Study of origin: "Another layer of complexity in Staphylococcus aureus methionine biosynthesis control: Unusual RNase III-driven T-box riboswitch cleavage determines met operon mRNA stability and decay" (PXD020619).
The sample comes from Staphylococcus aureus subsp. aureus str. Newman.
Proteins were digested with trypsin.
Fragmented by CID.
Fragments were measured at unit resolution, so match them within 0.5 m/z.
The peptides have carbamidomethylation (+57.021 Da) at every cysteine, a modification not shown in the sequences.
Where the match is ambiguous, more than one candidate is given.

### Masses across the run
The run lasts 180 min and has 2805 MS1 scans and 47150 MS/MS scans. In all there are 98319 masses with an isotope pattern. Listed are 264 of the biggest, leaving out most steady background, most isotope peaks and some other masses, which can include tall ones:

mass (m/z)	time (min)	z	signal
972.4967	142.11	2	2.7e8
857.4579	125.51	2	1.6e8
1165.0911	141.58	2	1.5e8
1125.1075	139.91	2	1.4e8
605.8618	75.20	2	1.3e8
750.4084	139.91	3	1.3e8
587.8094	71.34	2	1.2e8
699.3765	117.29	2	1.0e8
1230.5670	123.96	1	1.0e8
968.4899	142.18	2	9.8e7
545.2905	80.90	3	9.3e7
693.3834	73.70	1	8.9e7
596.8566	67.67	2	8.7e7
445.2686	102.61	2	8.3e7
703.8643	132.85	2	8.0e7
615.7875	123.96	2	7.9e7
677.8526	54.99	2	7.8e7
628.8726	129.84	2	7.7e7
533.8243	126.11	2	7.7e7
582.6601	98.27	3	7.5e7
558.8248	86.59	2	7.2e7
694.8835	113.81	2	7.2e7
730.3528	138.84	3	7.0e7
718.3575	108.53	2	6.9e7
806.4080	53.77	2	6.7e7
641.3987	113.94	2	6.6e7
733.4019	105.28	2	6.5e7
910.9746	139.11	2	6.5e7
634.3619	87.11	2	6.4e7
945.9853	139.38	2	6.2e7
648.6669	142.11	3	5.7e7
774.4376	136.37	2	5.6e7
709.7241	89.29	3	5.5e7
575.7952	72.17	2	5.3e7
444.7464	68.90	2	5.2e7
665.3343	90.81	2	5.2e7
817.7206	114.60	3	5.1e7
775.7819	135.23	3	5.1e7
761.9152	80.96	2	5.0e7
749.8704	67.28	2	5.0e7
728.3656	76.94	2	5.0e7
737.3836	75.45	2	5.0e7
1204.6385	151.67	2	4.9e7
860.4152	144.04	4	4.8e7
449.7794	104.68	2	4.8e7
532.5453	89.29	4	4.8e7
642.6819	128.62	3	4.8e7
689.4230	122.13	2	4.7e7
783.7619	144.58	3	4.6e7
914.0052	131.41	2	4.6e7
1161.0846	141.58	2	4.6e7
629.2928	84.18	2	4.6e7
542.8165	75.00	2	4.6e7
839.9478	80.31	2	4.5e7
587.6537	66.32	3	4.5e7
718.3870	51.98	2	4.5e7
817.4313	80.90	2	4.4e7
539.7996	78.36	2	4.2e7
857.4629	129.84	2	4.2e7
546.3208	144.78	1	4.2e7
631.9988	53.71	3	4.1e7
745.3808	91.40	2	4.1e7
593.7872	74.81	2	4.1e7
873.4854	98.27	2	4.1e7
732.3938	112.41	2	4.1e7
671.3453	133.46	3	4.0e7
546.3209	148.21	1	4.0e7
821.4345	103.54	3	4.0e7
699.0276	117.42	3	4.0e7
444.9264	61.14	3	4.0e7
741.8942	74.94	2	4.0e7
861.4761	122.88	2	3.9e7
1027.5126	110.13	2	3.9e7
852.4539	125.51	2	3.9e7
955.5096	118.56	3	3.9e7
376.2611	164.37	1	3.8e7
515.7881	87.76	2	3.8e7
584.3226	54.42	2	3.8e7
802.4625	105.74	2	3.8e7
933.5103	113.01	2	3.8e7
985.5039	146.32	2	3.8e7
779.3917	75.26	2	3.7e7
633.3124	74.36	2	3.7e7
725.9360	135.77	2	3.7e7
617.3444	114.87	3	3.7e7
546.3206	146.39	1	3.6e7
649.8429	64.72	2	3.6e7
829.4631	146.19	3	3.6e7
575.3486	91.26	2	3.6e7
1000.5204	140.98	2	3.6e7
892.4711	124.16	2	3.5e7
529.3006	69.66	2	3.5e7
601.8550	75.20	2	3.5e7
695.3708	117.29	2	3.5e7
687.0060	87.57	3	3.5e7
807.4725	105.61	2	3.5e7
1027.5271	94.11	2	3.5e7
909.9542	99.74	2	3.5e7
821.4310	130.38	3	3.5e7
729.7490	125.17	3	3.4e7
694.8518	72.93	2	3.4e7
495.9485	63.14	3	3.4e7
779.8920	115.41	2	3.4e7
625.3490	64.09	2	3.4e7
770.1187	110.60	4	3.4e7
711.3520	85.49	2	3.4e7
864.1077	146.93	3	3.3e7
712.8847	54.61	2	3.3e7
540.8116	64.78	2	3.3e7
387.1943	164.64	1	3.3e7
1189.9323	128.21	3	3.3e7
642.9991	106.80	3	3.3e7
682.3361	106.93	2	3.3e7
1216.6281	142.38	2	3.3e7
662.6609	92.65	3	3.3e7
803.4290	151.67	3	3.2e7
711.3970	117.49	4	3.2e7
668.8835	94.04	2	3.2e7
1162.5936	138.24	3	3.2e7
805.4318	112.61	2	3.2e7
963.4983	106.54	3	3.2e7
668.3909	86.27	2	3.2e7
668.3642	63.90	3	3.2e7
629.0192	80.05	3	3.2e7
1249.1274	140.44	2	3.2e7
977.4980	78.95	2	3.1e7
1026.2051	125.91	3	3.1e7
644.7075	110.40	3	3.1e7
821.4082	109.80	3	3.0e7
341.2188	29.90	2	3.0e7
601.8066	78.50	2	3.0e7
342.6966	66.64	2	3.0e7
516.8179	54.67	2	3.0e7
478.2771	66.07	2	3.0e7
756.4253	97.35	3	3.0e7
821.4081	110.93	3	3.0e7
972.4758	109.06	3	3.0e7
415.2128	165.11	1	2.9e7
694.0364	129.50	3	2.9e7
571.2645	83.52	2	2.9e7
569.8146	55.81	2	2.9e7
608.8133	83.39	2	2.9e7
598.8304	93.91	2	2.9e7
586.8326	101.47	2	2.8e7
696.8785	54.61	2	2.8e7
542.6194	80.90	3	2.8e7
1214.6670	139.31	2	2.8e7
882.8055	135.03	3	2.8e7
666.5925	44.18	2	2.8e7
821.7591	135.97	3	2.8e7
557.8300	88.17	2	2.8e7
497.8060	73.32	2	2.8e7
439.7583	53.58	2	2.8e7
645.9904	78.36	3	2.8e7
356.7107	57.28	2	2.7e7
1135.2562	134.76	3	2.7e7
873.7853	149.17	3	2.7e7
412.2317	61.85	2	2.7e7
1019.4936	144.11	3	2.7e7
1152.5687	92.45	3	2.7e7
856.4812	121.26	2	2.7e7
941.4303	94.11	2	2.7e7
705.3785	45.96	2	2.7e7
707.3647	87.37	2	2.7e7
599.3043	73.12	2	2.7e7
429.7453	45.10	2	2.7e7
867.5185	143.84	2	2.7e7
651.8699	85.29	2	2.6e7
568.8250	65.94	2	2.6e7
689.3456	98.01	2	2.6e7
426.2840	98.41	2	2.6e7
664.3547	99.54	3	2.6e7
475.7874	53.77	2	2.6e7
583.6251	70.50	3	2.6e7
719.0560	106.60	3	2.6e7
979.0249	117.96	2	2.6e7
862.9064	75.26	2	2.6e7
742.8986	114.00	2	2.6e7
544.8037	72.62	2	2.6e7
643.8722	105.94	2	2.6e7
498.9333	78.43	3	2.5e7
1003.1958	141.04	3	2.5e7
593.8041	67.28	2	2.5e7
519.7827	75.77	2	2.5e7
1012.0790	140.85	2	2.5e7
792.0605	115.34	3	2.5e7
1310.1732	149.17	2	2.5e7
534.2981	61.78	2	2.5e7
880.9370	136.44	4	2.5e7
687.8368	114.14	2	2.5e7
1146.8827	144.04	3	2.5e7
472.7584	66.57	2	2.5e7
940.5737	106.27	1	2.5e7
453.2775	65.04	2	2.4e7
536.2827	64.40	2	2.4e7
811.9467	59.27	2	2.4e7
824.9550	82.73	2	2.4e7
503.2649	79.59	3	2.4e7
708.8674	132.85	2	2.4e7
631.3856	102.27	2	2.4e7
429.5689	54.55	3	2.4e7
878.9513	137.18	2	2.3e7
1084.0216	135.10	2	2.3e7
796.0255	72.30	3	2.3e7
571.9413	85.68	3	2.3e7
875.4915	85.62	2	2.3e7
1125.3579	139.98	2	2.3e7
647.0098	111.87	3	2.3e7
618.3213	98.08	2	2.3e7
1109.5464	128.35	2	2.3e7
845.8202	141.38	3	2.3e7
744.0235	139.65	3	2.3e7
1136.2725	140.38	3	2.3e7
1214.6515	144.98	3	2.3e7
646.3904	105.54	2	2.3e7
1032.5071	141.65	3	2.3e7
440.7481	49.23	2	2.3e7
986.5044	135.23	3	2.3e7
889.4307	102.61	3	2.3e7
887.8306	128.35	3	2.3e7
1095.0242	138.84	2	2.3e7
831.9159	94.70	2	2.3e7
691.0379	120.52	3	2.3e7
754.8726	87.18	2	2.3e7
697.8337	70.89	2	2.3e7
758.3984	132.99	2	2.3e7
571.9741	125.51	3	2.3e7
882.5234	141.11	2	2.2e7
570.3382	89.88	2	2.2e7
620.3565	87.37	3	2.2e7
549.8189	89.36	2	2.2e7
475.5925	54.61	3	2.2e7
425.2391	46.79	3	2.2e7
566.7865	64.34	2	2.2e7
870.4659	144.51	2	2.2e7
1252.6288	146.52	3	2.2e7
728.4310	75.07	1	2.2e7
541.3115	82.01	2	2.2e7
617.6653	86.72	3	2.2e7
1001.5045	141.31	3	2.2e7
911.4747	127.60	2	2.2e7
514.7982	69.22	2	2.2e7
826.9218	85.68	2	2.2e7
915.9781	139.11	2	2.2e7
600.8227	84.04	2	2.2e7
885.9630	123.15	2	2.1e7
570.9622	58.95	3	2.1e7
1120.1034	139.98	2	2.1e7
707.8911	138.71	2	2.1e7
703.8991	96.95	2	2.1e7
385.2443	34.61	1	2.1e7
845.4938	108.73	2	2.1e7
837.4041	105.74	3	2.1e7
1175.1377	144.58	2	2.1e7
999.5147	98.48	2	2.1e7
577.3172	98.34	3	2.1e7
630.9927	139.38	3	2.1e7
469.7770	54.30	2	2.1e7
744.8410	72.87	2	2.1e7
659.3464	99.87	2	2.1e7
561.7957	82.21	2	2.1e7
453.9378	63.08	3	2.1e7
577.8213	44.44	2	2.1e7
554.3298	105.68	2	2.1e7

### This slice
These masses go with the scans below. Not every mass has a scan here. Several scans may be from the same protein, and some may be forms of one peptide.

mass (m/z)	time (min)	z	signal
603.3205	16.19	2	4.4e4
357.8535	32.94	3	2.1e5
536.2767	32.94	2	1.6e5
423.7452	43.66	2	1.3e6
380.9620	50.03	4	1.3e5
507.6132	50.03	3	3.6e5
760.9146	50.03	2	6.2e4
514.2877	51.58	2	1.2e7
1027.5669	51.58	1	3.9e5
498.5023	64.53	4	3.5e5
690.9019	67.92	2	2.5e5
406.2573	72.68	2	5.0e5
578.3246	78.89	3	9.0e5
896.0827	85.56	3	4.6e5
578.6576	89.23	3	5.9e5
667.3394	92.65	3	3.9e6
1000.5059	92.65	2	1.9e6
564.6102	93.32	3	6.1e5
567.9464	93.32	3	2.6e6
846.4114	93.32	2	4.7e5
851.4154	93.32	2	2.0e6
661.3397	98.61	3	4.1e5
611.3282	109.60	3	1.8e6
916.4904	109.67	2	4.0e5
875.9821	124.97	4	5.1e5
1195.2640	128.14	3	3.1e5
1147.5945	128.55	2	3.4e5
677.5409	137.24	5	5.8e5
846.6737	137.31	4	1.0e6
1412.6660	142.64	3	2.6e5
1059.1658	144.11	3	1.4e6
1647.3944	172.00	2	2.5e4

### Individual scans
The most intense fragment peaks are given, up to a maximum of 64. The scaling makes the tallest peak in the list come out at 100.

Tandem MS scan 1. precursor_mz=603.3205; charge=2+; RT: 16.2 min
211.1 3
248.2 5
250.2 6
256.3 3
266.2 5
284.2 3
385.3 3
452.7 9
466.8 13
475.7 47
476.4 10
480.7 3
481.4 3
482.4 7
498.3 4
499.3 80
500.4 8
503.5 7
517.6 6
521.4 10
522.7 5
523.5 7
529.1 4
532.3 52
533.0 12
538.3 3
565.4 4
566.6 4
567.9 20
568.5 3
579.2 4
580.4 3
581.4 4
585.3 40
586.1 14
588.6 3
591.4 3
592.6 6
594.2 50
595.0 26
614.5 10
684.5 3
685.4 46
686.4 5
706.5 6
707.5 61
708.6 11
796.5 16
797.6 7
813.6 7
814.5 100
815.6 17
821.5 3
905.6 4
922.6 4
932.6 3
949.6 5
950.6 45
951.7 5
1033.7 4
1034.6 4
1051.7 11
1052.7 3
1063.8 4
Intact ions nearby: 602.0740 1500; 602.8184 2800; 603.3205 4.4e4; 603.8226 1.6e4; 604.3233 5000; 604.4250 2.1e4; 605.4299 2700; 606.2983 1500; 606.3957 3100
Interpreted peaks: y2 +EK(+8.01) (284.2), y3 +T (385.3), y4 +N (499.3), y5 +D (614.5), y6 +A (685.4), y7 +E (814.5), y8 +K(+8.01) (950.6), y8^2 (475.7), y9^2 +I (532.3), y10^2 +A (567.9), b3 +AAI (256.3), b5 +K(+8.01)E (521.4), b6 +A (592.6), b7 +D (707.5), b8 +N (821.5), b9 +T (922.6), b10 +E (1051.7), y4-H2O (481.4), y4-NH3 (482.4), y7-H2O (796.5), y8-H2O (932.6), y8-H2O^2 (466.8), b5-H2O (503.5), b9-NH3 (905.6), b10-NH3 (1034.6), precursor-H2O^2 (594.2), y4 isotope (500.4), y6 isotope (686.4), b7 isotope (708.6), y7-H2O isotope (797.6), y7 isotope (815.6), y8 isotope (951.7), b10 isotope (1052.7)
Candidate peptides:
  AAIK(+8.01)EADNTEK(+8.01) [very high]
From: Pyruvate dehydrogenase E1 component subunit alpha (pdhA, P60089)

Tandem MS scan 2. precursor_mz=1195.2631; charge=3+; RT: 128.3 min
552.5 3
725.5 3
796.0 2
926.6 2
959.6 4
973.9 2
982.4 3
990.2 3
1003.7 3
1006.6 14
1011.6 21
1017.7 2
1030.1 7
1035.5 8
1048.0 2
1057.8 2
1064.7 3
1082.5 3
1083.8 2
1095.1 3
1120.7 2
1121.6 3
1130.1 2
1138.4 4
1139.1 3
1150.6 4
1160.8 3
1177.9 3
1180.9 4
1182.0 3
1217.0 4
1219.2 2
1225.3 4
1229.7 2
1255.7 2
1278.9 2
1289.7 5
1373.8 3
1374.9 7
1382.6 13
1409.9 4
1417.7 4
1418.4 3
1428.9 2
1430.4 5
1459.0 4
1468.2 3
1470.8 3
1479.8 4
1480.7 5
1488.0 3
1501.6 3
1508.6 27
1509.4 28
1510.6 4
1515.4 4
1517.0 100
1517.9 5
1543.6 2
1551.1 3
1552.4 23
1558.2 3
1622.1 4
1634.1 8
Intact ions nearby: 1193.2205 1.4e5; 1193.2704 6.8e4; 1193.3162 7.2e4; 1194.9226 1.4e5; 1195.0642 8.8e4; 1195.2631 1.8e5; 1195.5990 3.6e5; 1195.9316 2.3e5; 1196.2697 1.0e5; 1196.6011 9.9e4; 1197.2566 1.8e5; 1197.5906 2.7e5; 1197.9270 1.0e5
Interpreted peaks: y25^2 (1417.7), y26^2 +T (1468.2), y27^2 +P (1517.0), y27^3 (1011.6), y28^2 +A (1552.4), y28^3 (1035.5), b5 (552.5), b26^2 (1428.9), y27-NH3^2 (1508.6), y8 or b10 (1006.6), y11-H2O or y24^2 (1382.6)
Candidate peptides:
  LGFYAPTAGQEASQLSSQYALEK(+8.01)EDYILPGYR(+10.01) [high]
From: a variant or close relative of Pyruvate dehydrogenase E1 component subunit alpha (pdhA, P60089)

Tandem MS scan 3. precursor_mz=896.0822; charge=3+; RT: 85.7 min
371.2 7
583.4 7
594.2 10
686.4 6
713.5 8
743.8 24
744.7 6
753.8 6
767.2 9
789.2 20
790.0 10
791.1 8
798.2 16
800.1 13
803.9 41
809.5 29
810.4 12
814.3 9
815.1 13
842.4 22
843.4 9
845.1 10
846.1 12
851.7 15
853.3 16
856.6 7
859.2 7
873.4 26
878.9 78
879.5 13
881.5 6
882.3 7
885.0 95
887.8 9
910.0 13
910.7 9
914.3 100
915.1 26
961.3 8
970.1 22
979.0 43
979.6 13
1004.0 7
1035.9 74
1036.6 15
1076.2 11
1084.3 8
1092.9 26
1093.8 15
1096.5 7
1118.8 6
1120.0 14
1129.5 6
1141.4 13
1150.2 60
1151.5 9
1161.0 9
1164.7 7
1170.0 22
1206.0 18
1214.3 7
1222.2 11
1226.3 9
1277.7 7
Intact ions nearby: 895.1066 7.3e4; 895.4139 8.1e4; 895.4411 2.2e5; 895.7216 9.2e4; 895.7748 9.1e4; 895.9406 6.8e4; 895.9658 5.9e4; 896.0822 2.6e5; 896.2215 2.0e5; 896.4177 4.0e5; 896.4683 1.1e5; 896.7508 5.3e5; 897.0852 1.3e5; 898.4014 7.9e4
Interpreted peaks: y13^2 (743.8), y14^2 +I (800.1), y16^2 +PM (914.3), y17^2 +E (979.0), y18^2 +N (1035.9), y19^2 +N (1092.9), y21^3 +QN (809.5), y22^3 +M (853.3), y15-H2O^2 (856.6), b3-H2O (371.2), b7-H2O (842.4), b7-H2O isotope (843.4)
Candidate peptides:
  EMQNNNEPMIDAIDYK(+8.01)DTNVSTK(+8.01) [moderate]
From: Capsular polysaccharide synthesis enzyme CapG (capG, A0A0H3K5M7), if the peptide is right

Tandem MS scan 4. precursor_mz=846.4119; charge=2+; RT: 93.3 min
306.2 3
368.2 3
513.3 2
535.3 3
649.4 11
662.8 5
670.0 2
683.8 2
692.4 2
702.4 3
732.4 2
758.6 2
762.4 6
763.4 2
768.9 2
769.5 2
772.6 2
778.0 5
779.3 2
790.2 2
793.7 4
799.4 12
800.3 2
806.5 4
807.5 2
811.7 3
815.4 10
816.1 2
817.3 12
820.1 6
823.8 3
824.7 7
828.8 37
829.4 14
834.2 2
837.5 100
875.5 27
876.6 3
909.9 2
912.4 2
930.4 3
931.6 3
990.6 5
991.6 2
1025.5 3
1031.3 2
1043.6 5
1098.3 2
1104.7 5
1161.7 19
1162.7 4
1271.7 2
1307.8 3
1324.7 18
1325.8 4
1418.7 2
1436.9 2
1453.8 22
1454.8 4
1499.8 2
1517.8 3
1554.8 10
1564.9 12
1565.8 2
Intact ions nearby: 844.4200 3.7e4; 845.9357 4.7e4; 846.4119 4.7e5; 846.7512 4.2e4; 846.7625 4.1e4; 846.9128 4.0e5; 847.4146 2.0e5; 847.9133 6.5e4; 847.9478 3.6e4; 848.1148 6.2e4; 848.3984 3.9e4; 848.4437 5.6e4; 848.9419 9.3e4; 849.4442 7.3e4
Interpreted peaks: y4 (535.3), y5 +N (649.4), y6 +L (762.4), y7 +L (875.5), y8 +D (990.6), y9 +N (1104.7), y10 +G (1161.7), y11 +Y (1324.7), y11^2 (662.8), y12 +E (1453.8), y13 +T (1554.8), y13^2 (778.0), b3 +HTE (368.2), b6 +YGN (702.4), b7 +D (817.3), b8 +L (930.4), b9 +L (1043.6), b11 +NN (1271.7), b12 +F (1418.7), b13 +V (1517.8), y11-NH3 (1307.8), b4-H2O (513.3), b7-H2O (799.4), b8-H2O (912.4), b9-H2O (1025.5), b13-H2O (1499.8), precursor-H2O^2 (837.5), y6 isotope (763.4), y7 isotope (876.6), y8 isotope (991.6), y10 isotope (1162.7), y11 isotope (1325.8), y12 isotope (1454.8)
Candidate peptides:
  HTEYGNDLLNNFVR [very high]
From: GMP synthase [glutamine-hydrolyzing] (guaA, A6QE71)

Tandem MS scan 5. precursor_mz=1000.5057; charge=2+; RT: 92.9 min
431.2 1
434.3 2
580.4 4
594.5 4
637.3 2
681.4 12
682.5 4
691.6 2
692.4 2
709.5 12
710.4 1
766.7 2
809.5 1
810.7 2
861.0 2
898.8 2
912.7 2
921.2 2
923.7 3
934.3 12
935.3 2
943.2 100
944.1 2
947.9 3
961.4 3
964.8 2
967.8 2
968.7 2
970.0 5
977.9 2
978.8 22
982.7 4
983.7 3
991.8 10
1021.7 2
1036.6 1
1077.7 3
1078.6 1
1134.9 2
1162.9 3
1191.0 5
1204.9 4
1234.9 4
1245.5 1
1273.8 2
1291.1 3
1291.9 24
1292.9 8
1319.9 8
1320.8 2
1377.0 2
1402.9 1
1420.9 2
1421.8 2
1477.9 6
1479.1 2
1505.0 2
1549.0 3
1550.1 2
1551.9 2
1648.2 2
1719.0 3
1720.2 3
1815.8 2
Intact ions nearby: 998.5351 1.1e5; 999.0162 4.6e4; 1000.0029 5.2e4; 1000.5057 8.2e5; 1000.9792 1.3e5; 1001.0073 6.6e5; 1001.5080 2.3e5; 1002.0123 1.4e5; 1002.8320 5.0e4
Interpreted peaks: y5 (681.4), y6 +E (810.7), y7 +I (923.7), y10 +PTL (1234.9), y11 +G (1291.9), y13 +GE (1477.9), y14 +A (1549.0), y16 +AV (1719.0), y17^2 +R(+10.01) (943.2), b7 (709.5), b11 (1077.7), b12 +I (1191.0), b13 +E (1319.9), b15 +TM (1551.9), y17-H2O^2 (934.3), b4-H2O (434.3), b7-NH3 (692.4), a12 (1162.9), precursor-H2O^2 (991.8), y5 isotope (682.5), b7 isotope (710.4), b11 isotope (1078.6), y11 isotope (1292.9), b13 isotope (1320.8), y13 isotope (1479.1), y14 isotope (1550.1), y16 isotope (1720.2)
Candidate peptides:
  DR(+10.01)AVAGEGPTLIETMTYR(+10.01) [very high]
From: Pyruvate dehydrogenase E1 component subunit alpha (pdhA, P60089)

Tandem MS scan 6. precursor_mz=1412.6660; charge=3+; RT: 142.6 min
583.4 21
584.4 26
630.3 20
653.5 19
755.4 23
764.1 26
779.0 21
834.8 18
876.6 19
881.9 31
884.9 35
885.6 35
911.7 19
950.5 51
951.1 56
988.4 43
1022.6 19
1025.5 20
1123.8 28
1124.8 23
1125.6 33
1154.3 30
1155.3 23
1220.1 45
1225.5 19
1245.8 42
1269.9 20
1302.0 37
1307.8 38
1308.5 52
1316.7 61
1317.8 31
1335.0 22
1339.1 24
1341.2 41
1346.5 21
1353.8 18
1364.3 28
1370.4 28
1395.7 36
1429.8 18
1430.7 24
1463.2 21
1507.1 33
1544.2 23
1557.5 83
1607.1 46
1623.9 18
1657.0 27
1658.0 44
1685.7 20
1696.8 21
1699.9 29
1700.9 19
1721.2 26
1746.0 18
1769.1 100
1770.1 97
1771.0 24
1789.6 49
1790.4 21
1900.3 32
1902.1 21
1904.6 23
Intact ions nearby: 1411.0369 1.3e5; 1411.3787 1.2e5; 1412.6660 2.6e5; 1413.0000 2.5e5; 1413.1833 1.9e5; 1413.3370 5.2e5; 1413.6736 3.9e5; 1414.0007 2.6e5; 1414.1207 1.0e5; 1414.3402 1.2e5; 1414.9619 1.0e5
Interpreted peaks: y4 (583.4), y7 +YEI (988.4), y9 +EQ (1245.8), y10 +A (1316.7), y11 +L (1429.8), y14 +PQN (1769.1), y18^2 (1154.3), y23^2 (1463.2), y27^2 (1657.0), y28^2 +Q (1721.2), y31^3 +TEK(+8.01) (1269.9), y32^3 +N (1307.8), b9 (1025.5), b14^2 (779.0), b15 +E (1685.7), b11 or b21-H2O^2 (1225.5), y10 isotope (1317.8), y14 isotope (1770.1)
Candidate peptides:
  EADNTEK(+8.01)QTVTSLMEIMYEDMPQNLAEQYEIYK(+8.01)EK(+8.01) [very high]
From: Pyruvate dehydrogenase E1 component subunit alpha (pdhA, P60089)

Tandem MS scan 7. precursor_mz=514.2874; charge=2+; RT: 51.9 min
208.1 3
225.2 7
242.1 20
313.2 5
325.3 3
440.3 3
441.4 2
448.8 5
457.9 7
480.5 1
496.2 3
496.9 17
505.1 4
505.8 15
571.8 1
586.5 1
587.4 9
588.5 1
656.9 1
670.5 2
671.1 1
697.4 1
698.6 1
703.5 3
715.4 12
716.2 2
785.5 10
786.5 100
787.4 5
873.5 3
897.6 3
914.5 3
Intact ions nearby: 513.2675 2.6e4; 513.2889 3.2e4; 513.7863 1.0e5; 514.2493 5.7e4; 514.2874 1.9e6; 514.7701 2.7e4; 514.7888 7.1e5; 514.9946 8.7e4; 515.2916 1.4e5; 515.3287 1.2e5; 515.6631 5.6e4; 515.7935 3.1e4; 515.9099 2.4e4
Interpreted peaks: y3 +AVK(+8.01) (325.3), y4 +D (440.3), y5 +F (587.4), y6 +Q (715.4), y7 +A (786.5), y8 +Q (914.5), y8^2 (457.9), b2 +LQ (242.1), b3 +A (313.2), b4 +Q (441.4), b6 +FD (703.5), b8 +AV (873.5), y6-H2O (697.4), y8-NH3 (897.6), y8-H2O^2 (448.8), b2-NH3 (225.2), y7 isotope (787.4)
Candidate peptides:
  LQAQFDAVK(+8.01) [very high]
From: Pyruvate dehydrogenase E1 component subunit alpha (pdhA, P60089)

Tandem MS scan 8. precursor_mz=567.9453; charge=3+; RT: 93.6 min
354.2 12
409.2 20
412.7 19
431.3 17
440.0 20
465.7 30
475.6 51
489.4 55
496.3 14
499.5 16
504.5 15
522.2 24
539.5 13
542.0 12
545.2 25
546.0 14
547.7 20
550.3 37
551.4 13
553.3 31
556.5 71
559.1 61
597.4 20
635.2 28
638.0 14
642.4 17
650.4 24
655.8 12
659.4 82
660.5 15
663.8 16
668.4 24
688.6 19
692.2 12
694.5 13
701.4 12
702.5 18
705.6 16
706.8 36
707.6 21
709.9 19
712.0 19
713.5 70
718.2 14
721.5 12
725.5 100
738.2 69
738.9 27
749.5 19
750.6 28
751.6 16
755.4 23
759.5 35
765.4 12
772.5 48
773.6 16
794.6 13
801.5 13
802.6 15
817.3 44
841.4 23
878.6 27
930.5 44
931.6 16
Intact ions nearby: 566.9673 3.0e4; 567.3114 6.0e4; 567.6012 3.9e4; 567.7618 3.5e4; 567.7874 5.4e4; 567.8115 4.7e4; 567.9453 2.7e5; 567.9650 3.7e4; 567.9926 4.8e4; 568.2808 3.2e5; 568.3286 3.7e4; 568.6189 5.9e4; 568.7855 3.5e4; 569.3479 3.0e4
Relative to scan 4, the neutral mass is about 10.00 Da heavier. Shared peaks include scan 4's b7 and b8. Moved by the same mass: that scan's y5 to 659.4, y6 to 772.5.
Interpreted peaks: y3 +FVR(+10.01) (431.3), y5 +NN (659.4), y6 +L (772.5), b7 (817.3), b7^2 (409.2), b8 +L (930.5), b8^2 (465.7), b9^2 +L (522.2), b12^2 +NNF (709.9), b13^2 +V (759.5), y5 isotope (660.5), y6 isotope (773.6), b8 isotope (931.6)
Candidate peptides:
  HTEYGNDLLNNFVR(+10.01) [very high]
From: GMP synthase [glutamine-hydrolyzing] (guaA, A6QE71)

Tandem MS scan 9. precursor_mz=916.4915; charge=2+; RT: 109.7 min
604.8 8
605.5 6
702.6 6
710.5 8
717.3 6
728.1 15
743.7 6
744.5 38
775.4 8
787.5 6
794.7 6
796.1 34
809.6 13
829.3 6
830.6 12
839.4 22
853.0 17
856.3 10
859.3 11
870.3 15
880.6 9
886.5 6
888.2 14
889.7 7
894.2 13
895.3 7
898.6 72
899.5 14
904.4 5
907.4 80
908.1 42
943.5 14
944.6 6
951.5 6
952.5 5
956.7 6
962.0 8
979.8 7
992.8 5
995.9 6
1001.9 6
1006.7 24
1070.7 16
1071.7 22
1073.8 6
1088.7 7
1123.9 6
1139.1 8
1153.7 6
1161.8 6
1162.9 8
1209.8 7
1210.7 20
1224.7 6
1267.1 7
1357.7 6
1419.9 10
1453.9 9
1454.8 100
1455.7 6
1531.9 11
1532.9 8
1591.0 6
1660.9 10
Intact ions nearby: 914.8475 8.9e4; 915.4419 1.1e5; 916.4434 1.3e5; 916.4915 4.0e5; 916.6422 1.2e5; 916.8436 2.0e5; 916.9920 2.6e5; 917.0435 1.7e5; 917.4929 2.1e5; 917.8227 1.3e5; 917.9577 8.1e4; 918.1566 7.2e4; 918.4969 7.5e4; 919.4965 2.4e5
Interpreted peaks: y6 (744.5), y7 +D (859.3), y8 +F (1006.7), y9 +F (1153.7), y10 +G (1210.7), y11 +F (1357.7), y12 +P (1454.8), y12^2 (728.1), y13 +K(+8.01) (1591.0), y13^2 (796.1), b9 (1088.7), b13^2 (775.4), b5-NH3 (605.5), b7-NH3 (809.6), b8-NH3 (956.7), b9-H2O (1070.7), b9-NH3 (1071.7), b12-NH3 (1419.9), b13-H2O (1531.9), b14-NH3 (1660.9), precursor-H2O^2 (907.4), y12 isotope (1455.7)
Candidate peptides:
  QLK(+8.01)PFGFFDYNALQK(+8.01) [very high]
From: Capsular polysaccharide synthesis enzyme CapG (capG, A0A0H3K5M7)

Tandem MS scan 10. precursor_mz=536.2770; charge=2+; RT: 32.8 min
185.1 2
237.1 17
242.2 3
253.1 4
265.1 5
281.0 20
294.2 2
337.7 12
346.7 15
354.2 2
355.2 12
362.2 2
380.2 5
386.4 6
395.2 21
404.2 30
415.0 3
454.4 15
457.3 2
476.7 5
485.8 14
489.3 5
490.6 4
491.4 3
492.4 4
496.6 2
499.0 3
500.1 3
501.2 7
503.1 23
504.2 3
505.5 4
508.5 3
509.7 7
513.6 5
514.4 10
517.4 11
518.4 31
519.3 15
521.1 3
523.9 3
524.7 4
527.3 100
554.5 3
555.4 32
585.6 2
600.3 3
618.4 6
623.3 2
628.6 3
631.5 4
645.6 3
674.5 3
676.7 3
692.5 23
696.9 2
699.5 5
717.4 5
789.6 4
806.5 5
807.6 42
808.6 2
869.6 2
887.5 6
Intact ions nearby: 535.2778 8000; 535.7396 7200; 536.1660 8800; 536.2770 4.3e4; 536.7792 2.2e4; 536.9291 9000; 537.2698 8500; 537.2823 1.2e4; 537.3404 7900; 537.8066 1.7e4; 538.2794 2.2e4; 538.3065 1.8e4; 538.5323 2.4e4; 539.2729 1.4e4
Interpreted peaks: y1 +R(+10.01) (185.1), y3 +GI (355.2), y4 +V (454.4), y5 +T (555.4), y6 +H (692.5), y6^2 (346.7), y7 +D (807.6), y7^2 (404.2), y8^2 +Y (485.8), b2 +TY (265.1), b3 +D (380.2), b4 +H (517.4), b5 +T (618.4), b6 +V (717.4), b8 +GI (887.5), y6-H2O (674.5), b3-H2O (362.2), b5-H2O (600.3), b6-H2O (699.5), b8-H2O (869.6), a2 (237.1), a4 (489.3), precursor-H2O^2 (527.3), y7 isotope (808.6)
Candidate peptides:
  TYDHTVGIR(+10.01) [very high]
From: GMP synthase [glutamine-hydrolyzing] (guaA, A6QE71)

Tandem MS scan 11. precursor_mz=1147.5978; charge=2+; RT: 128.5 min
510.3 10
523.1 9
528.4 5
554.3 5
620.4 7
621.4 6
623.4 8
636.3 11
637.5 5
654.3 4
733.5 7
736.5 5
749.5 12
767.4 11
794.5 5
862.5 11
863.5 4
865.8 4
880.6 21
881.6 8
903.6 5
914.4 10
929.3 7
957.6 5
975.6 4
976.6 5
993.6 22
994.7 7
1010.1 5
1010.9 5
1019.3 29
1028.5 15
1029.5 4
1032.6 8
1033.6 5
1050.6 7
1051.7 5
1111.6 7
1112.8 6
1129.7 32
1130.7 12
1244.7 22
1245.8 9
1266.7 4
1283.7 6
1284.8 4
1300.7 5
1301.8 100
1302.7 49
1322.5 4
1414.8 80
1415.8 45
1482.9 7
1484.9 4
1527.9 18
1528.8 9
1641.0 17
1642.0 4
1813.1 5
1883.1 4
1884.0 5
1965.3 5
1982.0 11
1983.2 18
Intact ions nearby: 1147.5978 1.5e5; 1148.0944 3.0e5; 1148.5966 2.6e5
Interpreted peaks: y6 (554.3), y9 +SCL (914.4), y10 +N (1028.5), y11 +T (1129.7), y12 +D (1244.7), y13 +G (1301.8), y14 +L (1414.8), y15 +I (1527.9), y16 +L (1641.0), y20^2 (1019.3), b6 (654.3), b7 +L (767.4), b8 +I (880.6), b9 +L (993.6), b10 +G (1050.6), b12 +DT (1266.7), b18 (1883.1), b19 +V (1982.0), y11-H2O (1111.6), y13-H2O (1283.7), y20-H2O^2 (1010.1), b6-H2O (636.3), b7-H2O (749.5), b8-H2O (862.5), b9-H2O (975.6), b9-NH3 (976.6), b10-H2O (1032.6), b8 isotope (881.6), b9 isotope (994.7), y10 isotope (1029.5), b10 isotope (1051.7), y11-H2O isotope (1112.8), y11 isotope (1130.7), y12 isotope (1245.8), y13-H2O isotope (1284.8), y13 isotope (1302.7), y14 isotope (1415.8), y15 isotope (1528.8), y16 isotope (1642.0), b18 isotope (1884.0)
Candidate peptides:
  EQPDALLILGDTNSCLAAVSAK(+8.01) [very high]
From: Capsular polysaccharide synthesis enzyme CapG (capG, A0A0H3K5M7)

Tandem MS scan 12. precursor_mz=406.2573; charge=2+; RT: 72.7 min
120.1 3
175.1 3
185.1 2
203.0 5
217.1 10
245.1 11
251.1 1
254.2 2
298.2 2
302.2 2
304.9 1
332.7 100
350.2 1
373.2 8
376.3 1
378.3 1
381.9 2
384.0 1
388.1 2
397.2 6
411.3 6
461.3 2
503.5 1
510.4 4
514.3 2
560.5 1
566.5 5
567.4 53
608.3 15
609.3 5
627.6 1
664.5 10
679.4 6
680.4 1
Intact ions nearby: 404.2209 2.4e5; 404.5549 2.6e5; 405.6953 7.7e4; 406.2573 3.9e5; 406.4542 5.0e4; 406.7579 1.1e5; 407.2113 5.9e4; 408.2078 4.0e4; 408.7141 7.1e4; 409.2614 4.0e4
Interpreted peaks: y2 +IR(+10.01) (298.2), y3 +L (411.3), y4 +V (510.4), y5 +G (567.4), y6 +P (664.5), y6^2 (332.7), b2 +FP (245.1), b3 +G (302.2), b5 +VL (514.3), a2 (217.1), a4 (373.2), precursor-H2O^2 (397.2)
Candidate peptides:
  FPGVLIR(+10.01) [very high]
From: Capsular polysaccharide synthesis enzyme CapG (capG, A0A0H3K5M7)

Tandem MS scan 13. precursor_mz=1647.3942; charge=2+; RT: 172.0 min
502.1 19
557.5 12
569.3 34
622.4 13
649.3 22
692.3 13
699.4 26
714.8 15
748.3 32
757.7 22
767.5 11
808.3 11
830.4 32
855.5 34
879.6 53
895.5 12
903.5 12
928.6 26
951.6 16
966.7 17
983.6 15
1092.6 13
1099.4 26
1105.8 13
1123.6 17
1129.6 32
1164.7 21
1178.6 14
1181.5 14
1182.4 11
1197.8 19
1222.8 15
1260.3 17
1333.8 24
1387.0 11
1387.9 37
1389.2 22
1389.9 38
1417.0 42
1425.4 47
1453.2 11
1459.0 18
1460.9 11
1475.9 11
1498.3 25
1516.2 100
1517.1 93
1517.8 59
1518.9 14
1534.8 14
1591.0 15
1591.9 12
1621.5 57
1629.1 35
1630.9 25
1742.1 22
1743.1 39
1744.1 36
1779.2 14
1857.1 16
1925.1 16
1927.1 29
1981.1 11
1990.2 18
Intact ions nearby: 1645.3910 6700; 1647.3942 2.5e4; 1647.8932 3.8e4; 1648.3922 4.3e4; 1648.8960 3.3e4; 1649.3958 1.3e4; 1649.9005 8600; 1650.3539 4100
Interpreted peaks: y5 (557.5), y9 (855.5), y10 +Q (983.6), y13 +QYI (1387.9), y14 +A (1459.0), y15 +G (1516.2), y16 +I (1629.1), y17 +I (1742.1), y29^2 (1498.3), b17 (1779.2), y8-NH3 (767.5), y10-NH3 (966.7), b12-NH3 (1197.8), b15-H2O (1534.8), y15 isotope (1517.1)
Candidate peptides:
  GNQFPEGVNALSPQIIIGAQYIQAAGVAFALK(+8.01) [low]
From: Pyruvate dehydrogenase E1 component subunit alpha (pdhA, P60089), if the peptide is right

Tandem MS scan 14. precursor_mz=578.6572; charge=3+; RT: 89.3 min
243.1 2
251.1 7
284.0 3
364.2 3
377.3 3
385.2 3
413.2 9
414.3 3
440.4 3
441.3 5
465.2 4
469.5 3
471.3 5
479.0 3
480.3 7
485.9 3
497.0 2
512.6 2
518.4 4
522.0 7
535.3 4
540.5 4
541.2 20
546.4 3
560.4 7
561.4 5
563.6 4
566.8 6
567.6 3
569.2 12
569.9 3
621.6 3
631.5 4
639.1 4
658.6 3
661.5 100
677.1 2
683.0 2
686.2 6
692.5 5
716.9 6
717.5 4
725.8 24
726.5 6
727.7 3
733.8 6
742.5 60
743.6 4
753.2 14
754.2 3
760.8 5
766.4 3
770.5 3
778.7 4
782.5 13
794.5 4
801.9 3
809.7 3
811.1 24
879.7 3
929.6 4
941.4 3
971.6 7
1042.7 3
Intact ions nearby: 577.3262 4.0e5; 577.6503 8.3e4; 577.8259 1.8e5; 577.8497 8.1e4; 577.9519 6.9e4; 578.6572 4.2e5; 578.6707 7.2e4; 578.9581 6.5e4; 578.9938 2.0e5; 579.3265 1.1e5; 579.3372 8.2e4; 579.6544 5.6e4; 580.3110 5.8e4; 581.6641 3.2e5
Interpreted peaks: y4 (480.3), y6 +LV (692.5), y11^2 (661.5), y12^2 +E (725.8), y13^2 +L (782.5), y14^2 +G (811.1), y14^3 (541.2), b4 (413.2), b7 +PQQ (766.4), b8 +Y (929.6), b9 +I (1042.7), b10-H2O^2 (569.2), b4 isotope (414.3)
Candidate peptides:
  LGLEPQQYILVSAHR(+10.01) [very high]
From: Capsular polysaccharide synthesis enzyme CapG (capG, A0A0H3K5M7)

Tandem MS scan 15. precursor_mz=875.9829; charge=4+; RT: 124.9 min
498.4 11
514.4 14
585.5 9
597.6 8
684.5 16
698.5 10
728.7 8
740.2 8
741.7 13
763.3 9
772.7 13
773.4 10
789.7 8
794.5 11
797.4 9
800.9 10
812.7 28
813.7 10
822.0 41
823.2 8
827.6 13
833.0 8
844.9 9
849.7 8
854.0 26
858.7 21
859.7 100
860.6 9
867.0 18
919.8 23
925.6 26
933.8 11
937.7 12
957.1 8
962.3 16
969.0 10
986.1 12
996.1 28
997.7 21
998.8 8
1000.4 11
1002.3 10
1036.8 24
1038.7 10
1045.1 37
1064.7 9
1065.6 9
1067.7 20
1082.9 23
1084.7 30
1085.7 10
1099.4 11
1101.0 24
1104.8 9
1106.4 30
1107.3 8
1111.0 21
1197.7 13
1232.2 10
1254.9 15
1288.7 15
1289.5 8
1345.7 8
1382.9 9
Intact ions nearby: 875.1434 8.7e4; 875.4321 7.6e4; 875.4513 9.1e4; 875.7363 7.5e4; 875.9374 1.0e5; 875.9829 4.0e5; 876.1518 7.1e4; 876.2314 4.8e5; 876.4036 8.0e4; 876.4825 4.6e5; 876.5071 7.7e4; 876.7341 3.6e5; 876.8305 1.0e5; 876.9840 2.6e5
Interpreted peaks: y4 (498.4), y5 +V (597.6), y6 +S (684.5), y8 +IQ (925.6), y9 +L (1038.7), b5 (585.5), b20^2 (1036.8), b23^2 +YNN (1232.2), b23^3 (822.0), b24^2 +L (1288.7), b24^3 (859.7), b29^3 (1045.1), b31^3 +LA (1106.4), y7-H2O or b7-NH3 (794.5)
Candidate peptides:
  TSTER(+10.01)PEVLDK(+8.01)GTVIVGGITYNNLIQSVELAR(+10.01) [very high]
From: Capsular polysaccharide synthesis enzyme CapG (capG, A0A0H3K5M7)

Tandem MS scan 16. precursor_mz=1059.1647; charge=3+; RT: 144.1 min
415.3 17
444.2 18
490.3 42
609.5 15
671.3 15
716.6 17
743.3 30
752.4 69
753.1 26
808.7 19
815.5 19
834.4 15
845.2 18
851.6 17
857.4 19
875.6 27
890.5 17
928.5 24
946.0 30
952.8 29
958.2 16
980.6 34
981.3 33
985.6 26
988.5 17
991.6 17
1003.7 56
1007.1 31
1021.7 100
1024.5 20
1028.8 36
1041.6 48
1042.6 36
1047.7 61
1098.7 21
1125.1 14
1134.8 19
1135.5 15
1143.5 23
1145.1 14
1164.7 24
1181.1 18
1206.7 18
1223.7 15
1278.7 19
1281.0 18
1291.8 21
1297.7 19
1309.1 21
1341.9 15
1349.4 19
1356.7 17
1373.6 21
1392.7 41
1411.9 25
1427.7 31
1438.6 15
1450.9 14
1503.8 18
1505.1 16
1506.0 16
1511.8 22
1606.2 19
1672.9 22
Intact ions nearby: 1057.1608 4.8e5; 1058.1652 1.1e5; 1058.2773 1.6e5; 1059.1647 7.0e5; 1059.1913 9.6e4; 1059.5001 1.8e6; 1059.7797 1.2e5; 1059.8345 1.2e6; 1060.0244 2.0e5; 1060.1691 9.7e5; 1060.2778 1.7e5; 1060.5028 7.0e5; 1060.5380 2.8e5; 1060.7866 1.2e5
Interpreted peaks: y6 (851.6), y7 +E (980.6), y9 +LA (1164.7), y10 +N (1278.7), y12 +PQ (1503.8), y12^2 (752.4), y14^2 +DM (875.6), y16^2 +YE (1021.7), y18^2 +IM (1143.5), b8 (890.5), b9 +I (1003.7), b11 +MY (1297.7), b14 +EDM (1672.9), b19^2 (1098.7), b9-H2O (985.6), b10 or y18-H2O^2 (1134.8), b23^2 or y22^2 (1373.6)
Candidate peptides:
  QTVTSLMEIMYEDMPQNLAEQYEIYK(+8.01) [high]
From: Pyruvate dehydrogenase E1 component subunit alpha (pdhA, P60089)

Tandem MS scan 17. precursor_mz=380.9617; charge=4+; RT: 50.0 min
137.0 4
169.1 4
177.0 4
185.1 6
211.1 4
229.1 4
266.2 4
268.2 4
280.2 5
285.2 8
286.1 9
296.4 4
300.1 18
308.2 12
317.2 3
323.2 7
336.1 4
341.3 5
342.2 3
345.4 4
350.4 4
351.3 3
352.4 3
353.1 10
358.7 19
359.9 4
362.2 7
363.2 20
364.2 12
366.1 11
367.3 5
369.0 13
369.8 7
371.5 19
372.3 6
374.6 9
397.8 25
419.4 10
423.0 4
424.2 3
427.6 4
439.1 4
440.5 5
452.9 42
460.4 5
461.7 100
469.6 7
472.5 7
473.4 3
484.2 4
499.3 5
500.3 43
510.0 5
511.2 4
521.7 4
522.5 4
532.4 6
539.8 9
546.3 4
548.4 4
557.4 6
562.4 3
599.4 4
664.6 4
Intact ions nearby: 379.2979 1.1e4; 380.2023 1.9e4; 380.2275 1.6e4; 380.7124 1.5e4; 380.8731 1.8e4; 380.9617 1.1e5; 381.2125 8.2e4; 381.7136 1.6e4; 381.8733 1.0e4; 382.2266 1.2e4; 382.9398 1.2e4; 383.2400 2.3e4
Interpreted peaks: y1 +R(+10.01) (185.1), y6^2 (397.8), y7^2 +Q (461.7), y7^3 (308.2), y9^2 +GV (539.8), b2 +R(+10.01)I (280.2), b4 +YG (500.3), b5 +V (599.4), b5^2 (300.1)
Candidate peptides:
  R(+10.01)IYGVQFHPEVR(+10.01) [very high]
From: GMP synthase [glutamine-hydrolyzing] (guaA, A6QE71)

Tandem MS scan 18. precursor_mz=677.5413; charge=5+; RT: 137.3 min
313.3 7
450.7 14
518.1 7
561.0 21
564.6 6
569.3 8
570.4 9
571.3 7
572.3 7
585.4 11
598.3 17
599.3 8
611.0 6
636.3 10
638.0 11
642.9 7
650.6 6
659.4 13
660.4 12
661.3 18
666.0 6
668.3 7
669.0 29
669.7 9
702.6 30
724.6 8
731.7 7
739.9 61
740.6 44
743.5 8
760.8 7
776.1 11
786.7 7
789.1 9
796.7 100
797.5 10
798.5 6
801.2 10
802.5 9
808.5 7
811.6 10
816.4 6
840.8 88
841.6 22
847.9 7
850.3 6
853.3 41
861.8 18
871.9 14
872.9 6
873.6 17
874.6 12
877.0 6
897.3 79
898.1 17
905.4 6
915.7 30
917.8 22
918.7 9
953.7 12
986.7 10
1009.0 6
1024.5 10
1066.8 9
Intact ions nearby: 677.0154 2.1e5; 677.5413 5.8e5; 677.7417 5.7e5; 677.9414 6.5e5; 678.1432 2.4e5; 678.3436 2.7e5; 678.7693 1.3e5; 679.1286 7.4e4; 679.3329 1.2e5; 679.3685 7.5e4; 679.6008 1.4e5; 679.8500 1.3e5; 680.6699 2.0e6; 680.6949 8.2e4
Interpreted peaks: y6 (811.6), y9^2 +NTL (570.4), y12^2 +EPI (739.9), y13^2 +I (796.7), y14^2 +L (853.3), y15^2 +E (917.8), y21^3 (861.8), b8 (802.5), b11^2 +PED (572.3), b12^2 +M (638.0), b13^2 +E (702.6), b14^2 +F (776.1), b15^2 +E (840.8), b16^2 +L (897.3), b17^2 +I (953.7), b19^2 +EP (1066.8), b18-H2O^2 (1009.0), y16^3 or a7 (661.3)
Candidate peptides:
  SHHNVGGLPEDMEFELIEPINTLFK(+8.01)DEVR(+10.01) [high]
From: GMP synthase [glutamine-hydrolyzing] (guaA, A6QE71)

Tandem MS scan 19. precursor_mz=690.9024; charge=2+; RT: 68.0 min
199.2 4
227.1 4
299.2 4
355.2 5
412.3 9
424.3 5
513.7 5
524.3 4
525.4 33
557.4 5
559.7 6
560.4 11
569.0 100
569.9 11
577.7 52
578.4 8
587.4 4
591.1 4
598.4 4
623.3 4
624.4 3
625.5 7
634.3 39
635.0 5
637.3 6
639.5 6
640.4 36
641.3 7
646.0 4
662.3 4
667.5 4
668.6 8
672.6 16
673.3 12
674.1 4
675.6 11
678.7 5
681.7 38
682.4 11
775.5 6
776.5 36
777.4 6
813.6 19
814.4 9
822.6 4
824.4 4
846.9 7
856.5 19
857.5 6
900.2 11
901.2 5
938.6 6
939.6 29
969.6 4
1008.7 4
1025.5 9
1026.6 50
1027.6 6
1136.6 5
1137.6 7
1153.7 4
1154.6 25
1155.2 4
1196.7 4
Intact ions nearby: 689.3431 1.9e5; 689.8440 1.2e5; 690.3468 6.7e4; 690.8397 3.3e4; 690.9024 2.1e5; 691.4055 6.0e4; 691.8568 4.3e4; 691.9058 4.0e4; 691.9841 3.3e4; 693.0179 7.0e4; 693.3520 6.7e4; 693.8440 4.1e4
Interpreted peaks: y2 +NR(+10.01) (299.2), y3 +I (412.3), y4 +I (525.4), y5 +D (640.4), y6 +K(+8.01) (776.5), y7 +Y (939.6), y8 +S (1026.6), y9 +Q (1154.6), y9^2 (577.7), y10^2 +I (634.3), b2 +II (227.1), b3 +Q (355.2), b7 (856.5), b8 +I (969.6), b10 +IN (1196.7), y5-NH3 (623.3), y8-H2O (1008.7), y9-H2O (1136.6), y9-NH3 (1137.6), y9-H2O^2 (569.0), b4-H2O (424.3), b5-H2O (587.4), a2 (199.2), precursor-H2O^2 (681.7), y5 isotope (641.3), y6 isotope (777.4), b7 isotope (857.5), y8 isotope (1027.6)
Candidate peptides:
  IIQSYK(+8.01)DIINR(+10.01) [very high]
From: Capsular polysaccharide synthesis enzyme CapG (capG, A0A0H3K5M7)

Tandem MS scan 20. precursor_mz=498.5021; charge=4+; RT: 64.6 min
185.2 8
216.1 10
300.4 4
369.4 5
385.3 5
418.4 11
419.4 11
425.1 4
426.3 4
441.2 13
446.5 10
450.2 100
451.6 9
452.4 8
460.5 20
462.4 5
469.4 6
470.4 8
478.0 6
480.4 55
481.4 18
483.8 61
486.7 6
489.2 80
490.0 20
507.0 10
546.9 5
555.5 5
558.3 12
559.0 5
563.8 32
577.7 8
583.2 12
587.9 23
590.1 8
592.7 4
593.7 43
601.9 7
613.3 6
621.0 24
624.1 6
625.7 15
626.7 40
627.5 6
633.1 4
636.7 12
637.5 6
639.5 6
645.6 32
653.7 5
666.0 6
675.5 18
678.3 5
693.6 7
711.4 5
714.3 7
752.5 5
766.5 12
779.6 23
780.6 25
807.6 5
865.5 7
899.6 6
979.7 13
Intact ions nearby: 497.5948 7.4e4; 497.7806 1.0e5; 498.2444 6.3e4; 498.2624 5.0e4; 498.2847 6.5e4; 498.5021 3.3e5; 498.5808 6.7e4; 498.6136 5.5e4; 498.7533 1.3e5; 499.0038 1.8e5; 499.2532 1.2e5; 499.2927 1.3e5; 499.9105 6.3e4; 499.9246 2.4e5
Interpreted peaks: y7^2 (450.2), y8^2 +L (507.0), y9^2 +N (563.8), y10^2 +V (613.3), y12^2 +SD (714.3), y15^3 +DHV (593.7), y16^3 +V (626.7), b7 (766.5), b8 +V (865.5), b9 +N (979.7), b10^2 +L (546.9), y1 or a2 (185.2)
Candidate peptides:
  IVDHVSDVNLPYTEHSR(+10.01) [very high]
From: Capsular polysaccharide synthesis enzyme CapG (capG, A0A0H3K5M7)

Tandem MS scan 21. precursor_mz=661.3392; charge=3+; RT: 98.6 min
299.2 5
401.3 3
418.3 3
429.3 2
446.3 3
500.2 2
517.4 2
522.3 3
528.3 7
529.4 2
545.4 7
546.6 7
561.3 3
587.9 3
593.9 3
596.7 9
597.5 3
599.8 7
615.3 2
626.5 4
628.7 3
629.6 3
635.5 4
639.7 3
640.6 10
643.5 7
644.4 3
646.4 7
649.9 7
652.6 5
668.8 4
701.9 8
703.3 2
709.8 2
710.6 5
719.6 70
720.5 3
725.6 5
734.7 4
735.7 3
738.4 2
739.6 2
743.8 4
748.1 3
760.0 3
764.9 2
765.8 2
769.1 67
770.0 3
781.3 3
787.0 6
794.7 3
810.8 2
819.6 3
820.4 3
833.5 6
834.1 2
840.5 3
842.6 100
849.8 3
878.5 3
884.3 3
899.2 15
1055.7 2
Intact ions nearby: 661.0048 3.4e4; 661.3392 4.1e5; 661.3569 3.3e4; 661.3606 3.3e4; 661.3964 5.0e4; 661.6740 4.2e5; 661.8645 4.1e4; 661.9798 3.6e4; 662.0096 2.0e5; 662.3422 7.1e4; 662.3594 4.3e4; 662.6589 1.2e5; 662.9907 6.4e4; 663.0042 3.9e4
Interpreted peaks: y4 (522.3), y5 +I (635.5), y10^2 (596.7), y11^2 +S (640.6), y13^2 +TG (719.6), y14^2 +V (769.1), y15^2 +F (842.6), y16^2 +I (899.2), b3 +ANI (299.2), b4 +F (446.3), b5 +V (545.4), b6 +T (646.4), b7 +G (703.3)
Candidate peptides:
  ANIFVTGSPMTEVIEAHR(+10.01) [very high]
From: Capsular polysaccharide synthesis enzyme CapG (capG, A0A0H3K5M7)

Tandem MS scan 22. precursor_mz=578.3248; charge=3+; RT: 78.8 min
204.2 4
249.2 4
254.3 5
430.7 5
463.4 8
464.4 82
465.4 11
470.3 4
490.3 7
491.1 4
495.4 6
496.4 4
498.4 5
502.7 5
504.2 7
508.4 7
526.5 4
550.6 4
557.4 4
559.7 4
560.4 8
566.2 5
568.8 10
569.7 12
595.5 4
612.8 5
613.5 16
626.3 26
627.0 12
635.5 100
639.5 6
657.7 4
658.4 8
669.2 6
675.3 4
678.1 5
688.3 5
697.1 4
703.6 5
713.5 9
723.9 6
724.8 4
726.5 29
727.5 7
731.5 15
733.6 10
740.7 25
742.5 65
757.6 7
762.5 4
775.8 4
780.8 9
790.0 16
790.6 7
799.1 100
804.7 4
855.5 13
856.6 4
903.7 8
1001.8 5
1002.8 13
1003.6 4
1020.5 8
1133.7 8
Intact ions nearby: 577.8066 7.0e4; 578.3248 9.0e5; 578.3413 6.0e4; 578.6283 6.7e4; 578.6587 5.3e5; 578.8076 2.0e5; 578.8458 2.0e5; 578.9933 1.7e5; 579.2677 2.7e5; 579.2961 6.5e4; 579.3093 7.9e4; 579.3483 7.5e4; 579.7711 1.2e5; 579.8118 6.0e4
Interpreted peaks: y2 +VK(+8.01) (254.3), y4 +PL (464.4), y6 +FD (726.5), y7 +E (855.5), y10^2 +SK(+8.01)F (613.5), y11^2 +E (678.1), y12^2 +E (742.5), y13^2 +I (799.1), b4 (508.4), b5 +S (595.5), b6 +K(+8.01) (731.5), b10^2 (635.5), b12^2 +PL (740.7), y12-H2O^2 (733.6), b4-H2O (490.3), b6-H2O (713.5), b9-H2O^2 (568.8), b10-H2O^2 (626.3), y9^2 or b9-NH3^2 (569.7), b13^2 or y13-H2O^2 (790.0), y4 isotope (465.4), y6 isotope (727.5), y7 isotope (856.6)
Candidate peptides:
  K(+8.01)IEESK(+8.01)FEFDPLVK(+8.01) [very high]
From: Capsular polysaccharide synthesis enzyme CapG (capG, A0A0H3K5M7)

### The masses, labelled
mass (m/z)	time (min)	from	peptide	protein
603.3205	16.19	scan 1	AAIK(+8.01)EADNTEK(+8.01)	pdhA
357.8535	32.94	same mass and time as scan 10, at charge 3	TYDHTVGIR(+10.01)	guaA
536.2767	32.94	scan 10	TYDHTVGIR(+10.01)	guaA
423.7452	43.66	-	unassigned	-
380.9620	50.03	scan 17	R(+10.01)IYGVQFHPEVR(+10.01)	guaA
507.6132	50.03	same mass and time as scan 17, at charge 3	R(+10.01)IYGVQFHPEVR(+10.01)	guaA
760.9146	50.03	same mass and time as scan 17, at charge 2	R(+10.01)IYGVQFHPEVR(+10.01)	guaA
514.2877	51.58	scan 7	LQAQFDAVK(+8.01)	pdhA
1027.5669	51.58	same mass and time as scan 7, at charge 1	LQAQFDAVK(+8.01)	pdhA
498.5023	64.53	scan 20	IVDHVSDVNLPYTEHSR(+10.01)	capG
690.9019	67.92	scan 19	IIQSYK(+8.01)DIINR(+10.01)	capG
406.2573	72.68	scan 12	FPGVLIR(+10.01)	capG
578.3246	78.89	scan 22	K(+8.01)IEESK(+8.01)FEFDPLVK(+8.01)	capG
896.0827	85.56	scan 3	EMQNNNEPMIDAIDYK(+8.01)DTNVSTK(+8.01) (uncertain)	capG, if the peptide is right
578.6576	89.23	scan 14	LGLEPQQYILVSAHR(+10.01)	capG
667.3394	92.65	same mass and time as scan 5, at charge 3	DR(+10.01)AVAGEGPTLIETMTYR(+10.01)	pdhA
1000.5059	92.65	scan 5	DR(+10.01)AVAGEGPTLIETMTYR(+10.01)	pdhA
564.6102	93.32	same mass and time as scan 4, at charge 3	HTEYGNDLLNNFVR	guaA
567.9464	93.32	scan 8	HTEYGNDLLNNFVR(+10.01)	guaA
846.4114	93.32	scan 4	HTEYGNDLLNNFVR	guaA
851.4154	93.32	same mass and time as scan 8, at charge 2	HTEYGNDLLNNFVR(+10.01)	guaA
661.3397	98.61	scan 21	ANIFVTGSPMTEVIEAHR(+10.01)	capG
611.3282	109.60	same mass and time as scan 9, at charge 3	QLK(+8.01)PFGFFDYNALQK(+8.01)	capG
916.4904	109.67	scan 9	QLK(+8.01)PFGFFDYNALQK(+8.01)	capG
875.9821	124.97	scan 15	TSTER(+10.01)PEVLDK(+8.01)GTVIVGGITYNNLIQSVELAR(+10.01)	capG
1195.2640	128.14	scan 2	LGFYAPTAGQEASQLSSQYALEK(+8.01)EDYILPGYR(+10.01)	a variant or close relative of pdhA
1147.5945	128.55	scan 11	EQPDALLILGDTNSCLAAVSAK(+8.01)	capG
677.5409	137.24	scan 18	SHHNVGGLPEDMEFELIEPINTLFK(+8.01)DEVR(+10.01)	guaA
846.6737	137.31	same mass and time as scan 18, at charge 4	SHHNVGGLPEDMEFELIEPINTLFK(+8.01)DEVR(+10.01)	guaA
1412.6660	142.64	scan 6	EADNTEK(+8.01)QTVTSLMEIMYEDMPQNLAEQYEIYK(+8.01)EK(+8.01)	pdhA
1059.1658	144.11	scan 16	QTVTSLMEIMYEDMPQNLAEQYEIYK(+8.01)	pdhA
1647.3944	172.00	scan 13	GNQFPEGVNALSPQIIIGAQYIQAAGVAFALK(+8.01) (only a guess)	pdhA, if the peptide is right

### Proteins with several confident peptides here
- Scans 1, 2, 5, 6, 7 and 16: 6 peptides of Pyruvate dehydrogenase E1 component subunit alpha (pdhA, P60089) or of its close relatives. Scan 13 may belong here too.
- Scans 4, 8, 10, 17 and 18: 4 peptides of GMP synthase [glutamine-hydrolyzing] (guaA, A6QE71). These scans cover residues 165-190, 345-373 and 453-461 of its 513 residues.
- Scans 9, 11, 12, 14, 15, 19, 20, 21 and 22: 9 peptides of Capsular polysaccharide synthesis enzyme CapG (capG, A0A0H3K5M7). These scans cover residues 87-108, 136-152, 163-180, 192-206, 245-273, 294-332 and 359-369 of its 374 residues. Scan 3 may belong here too.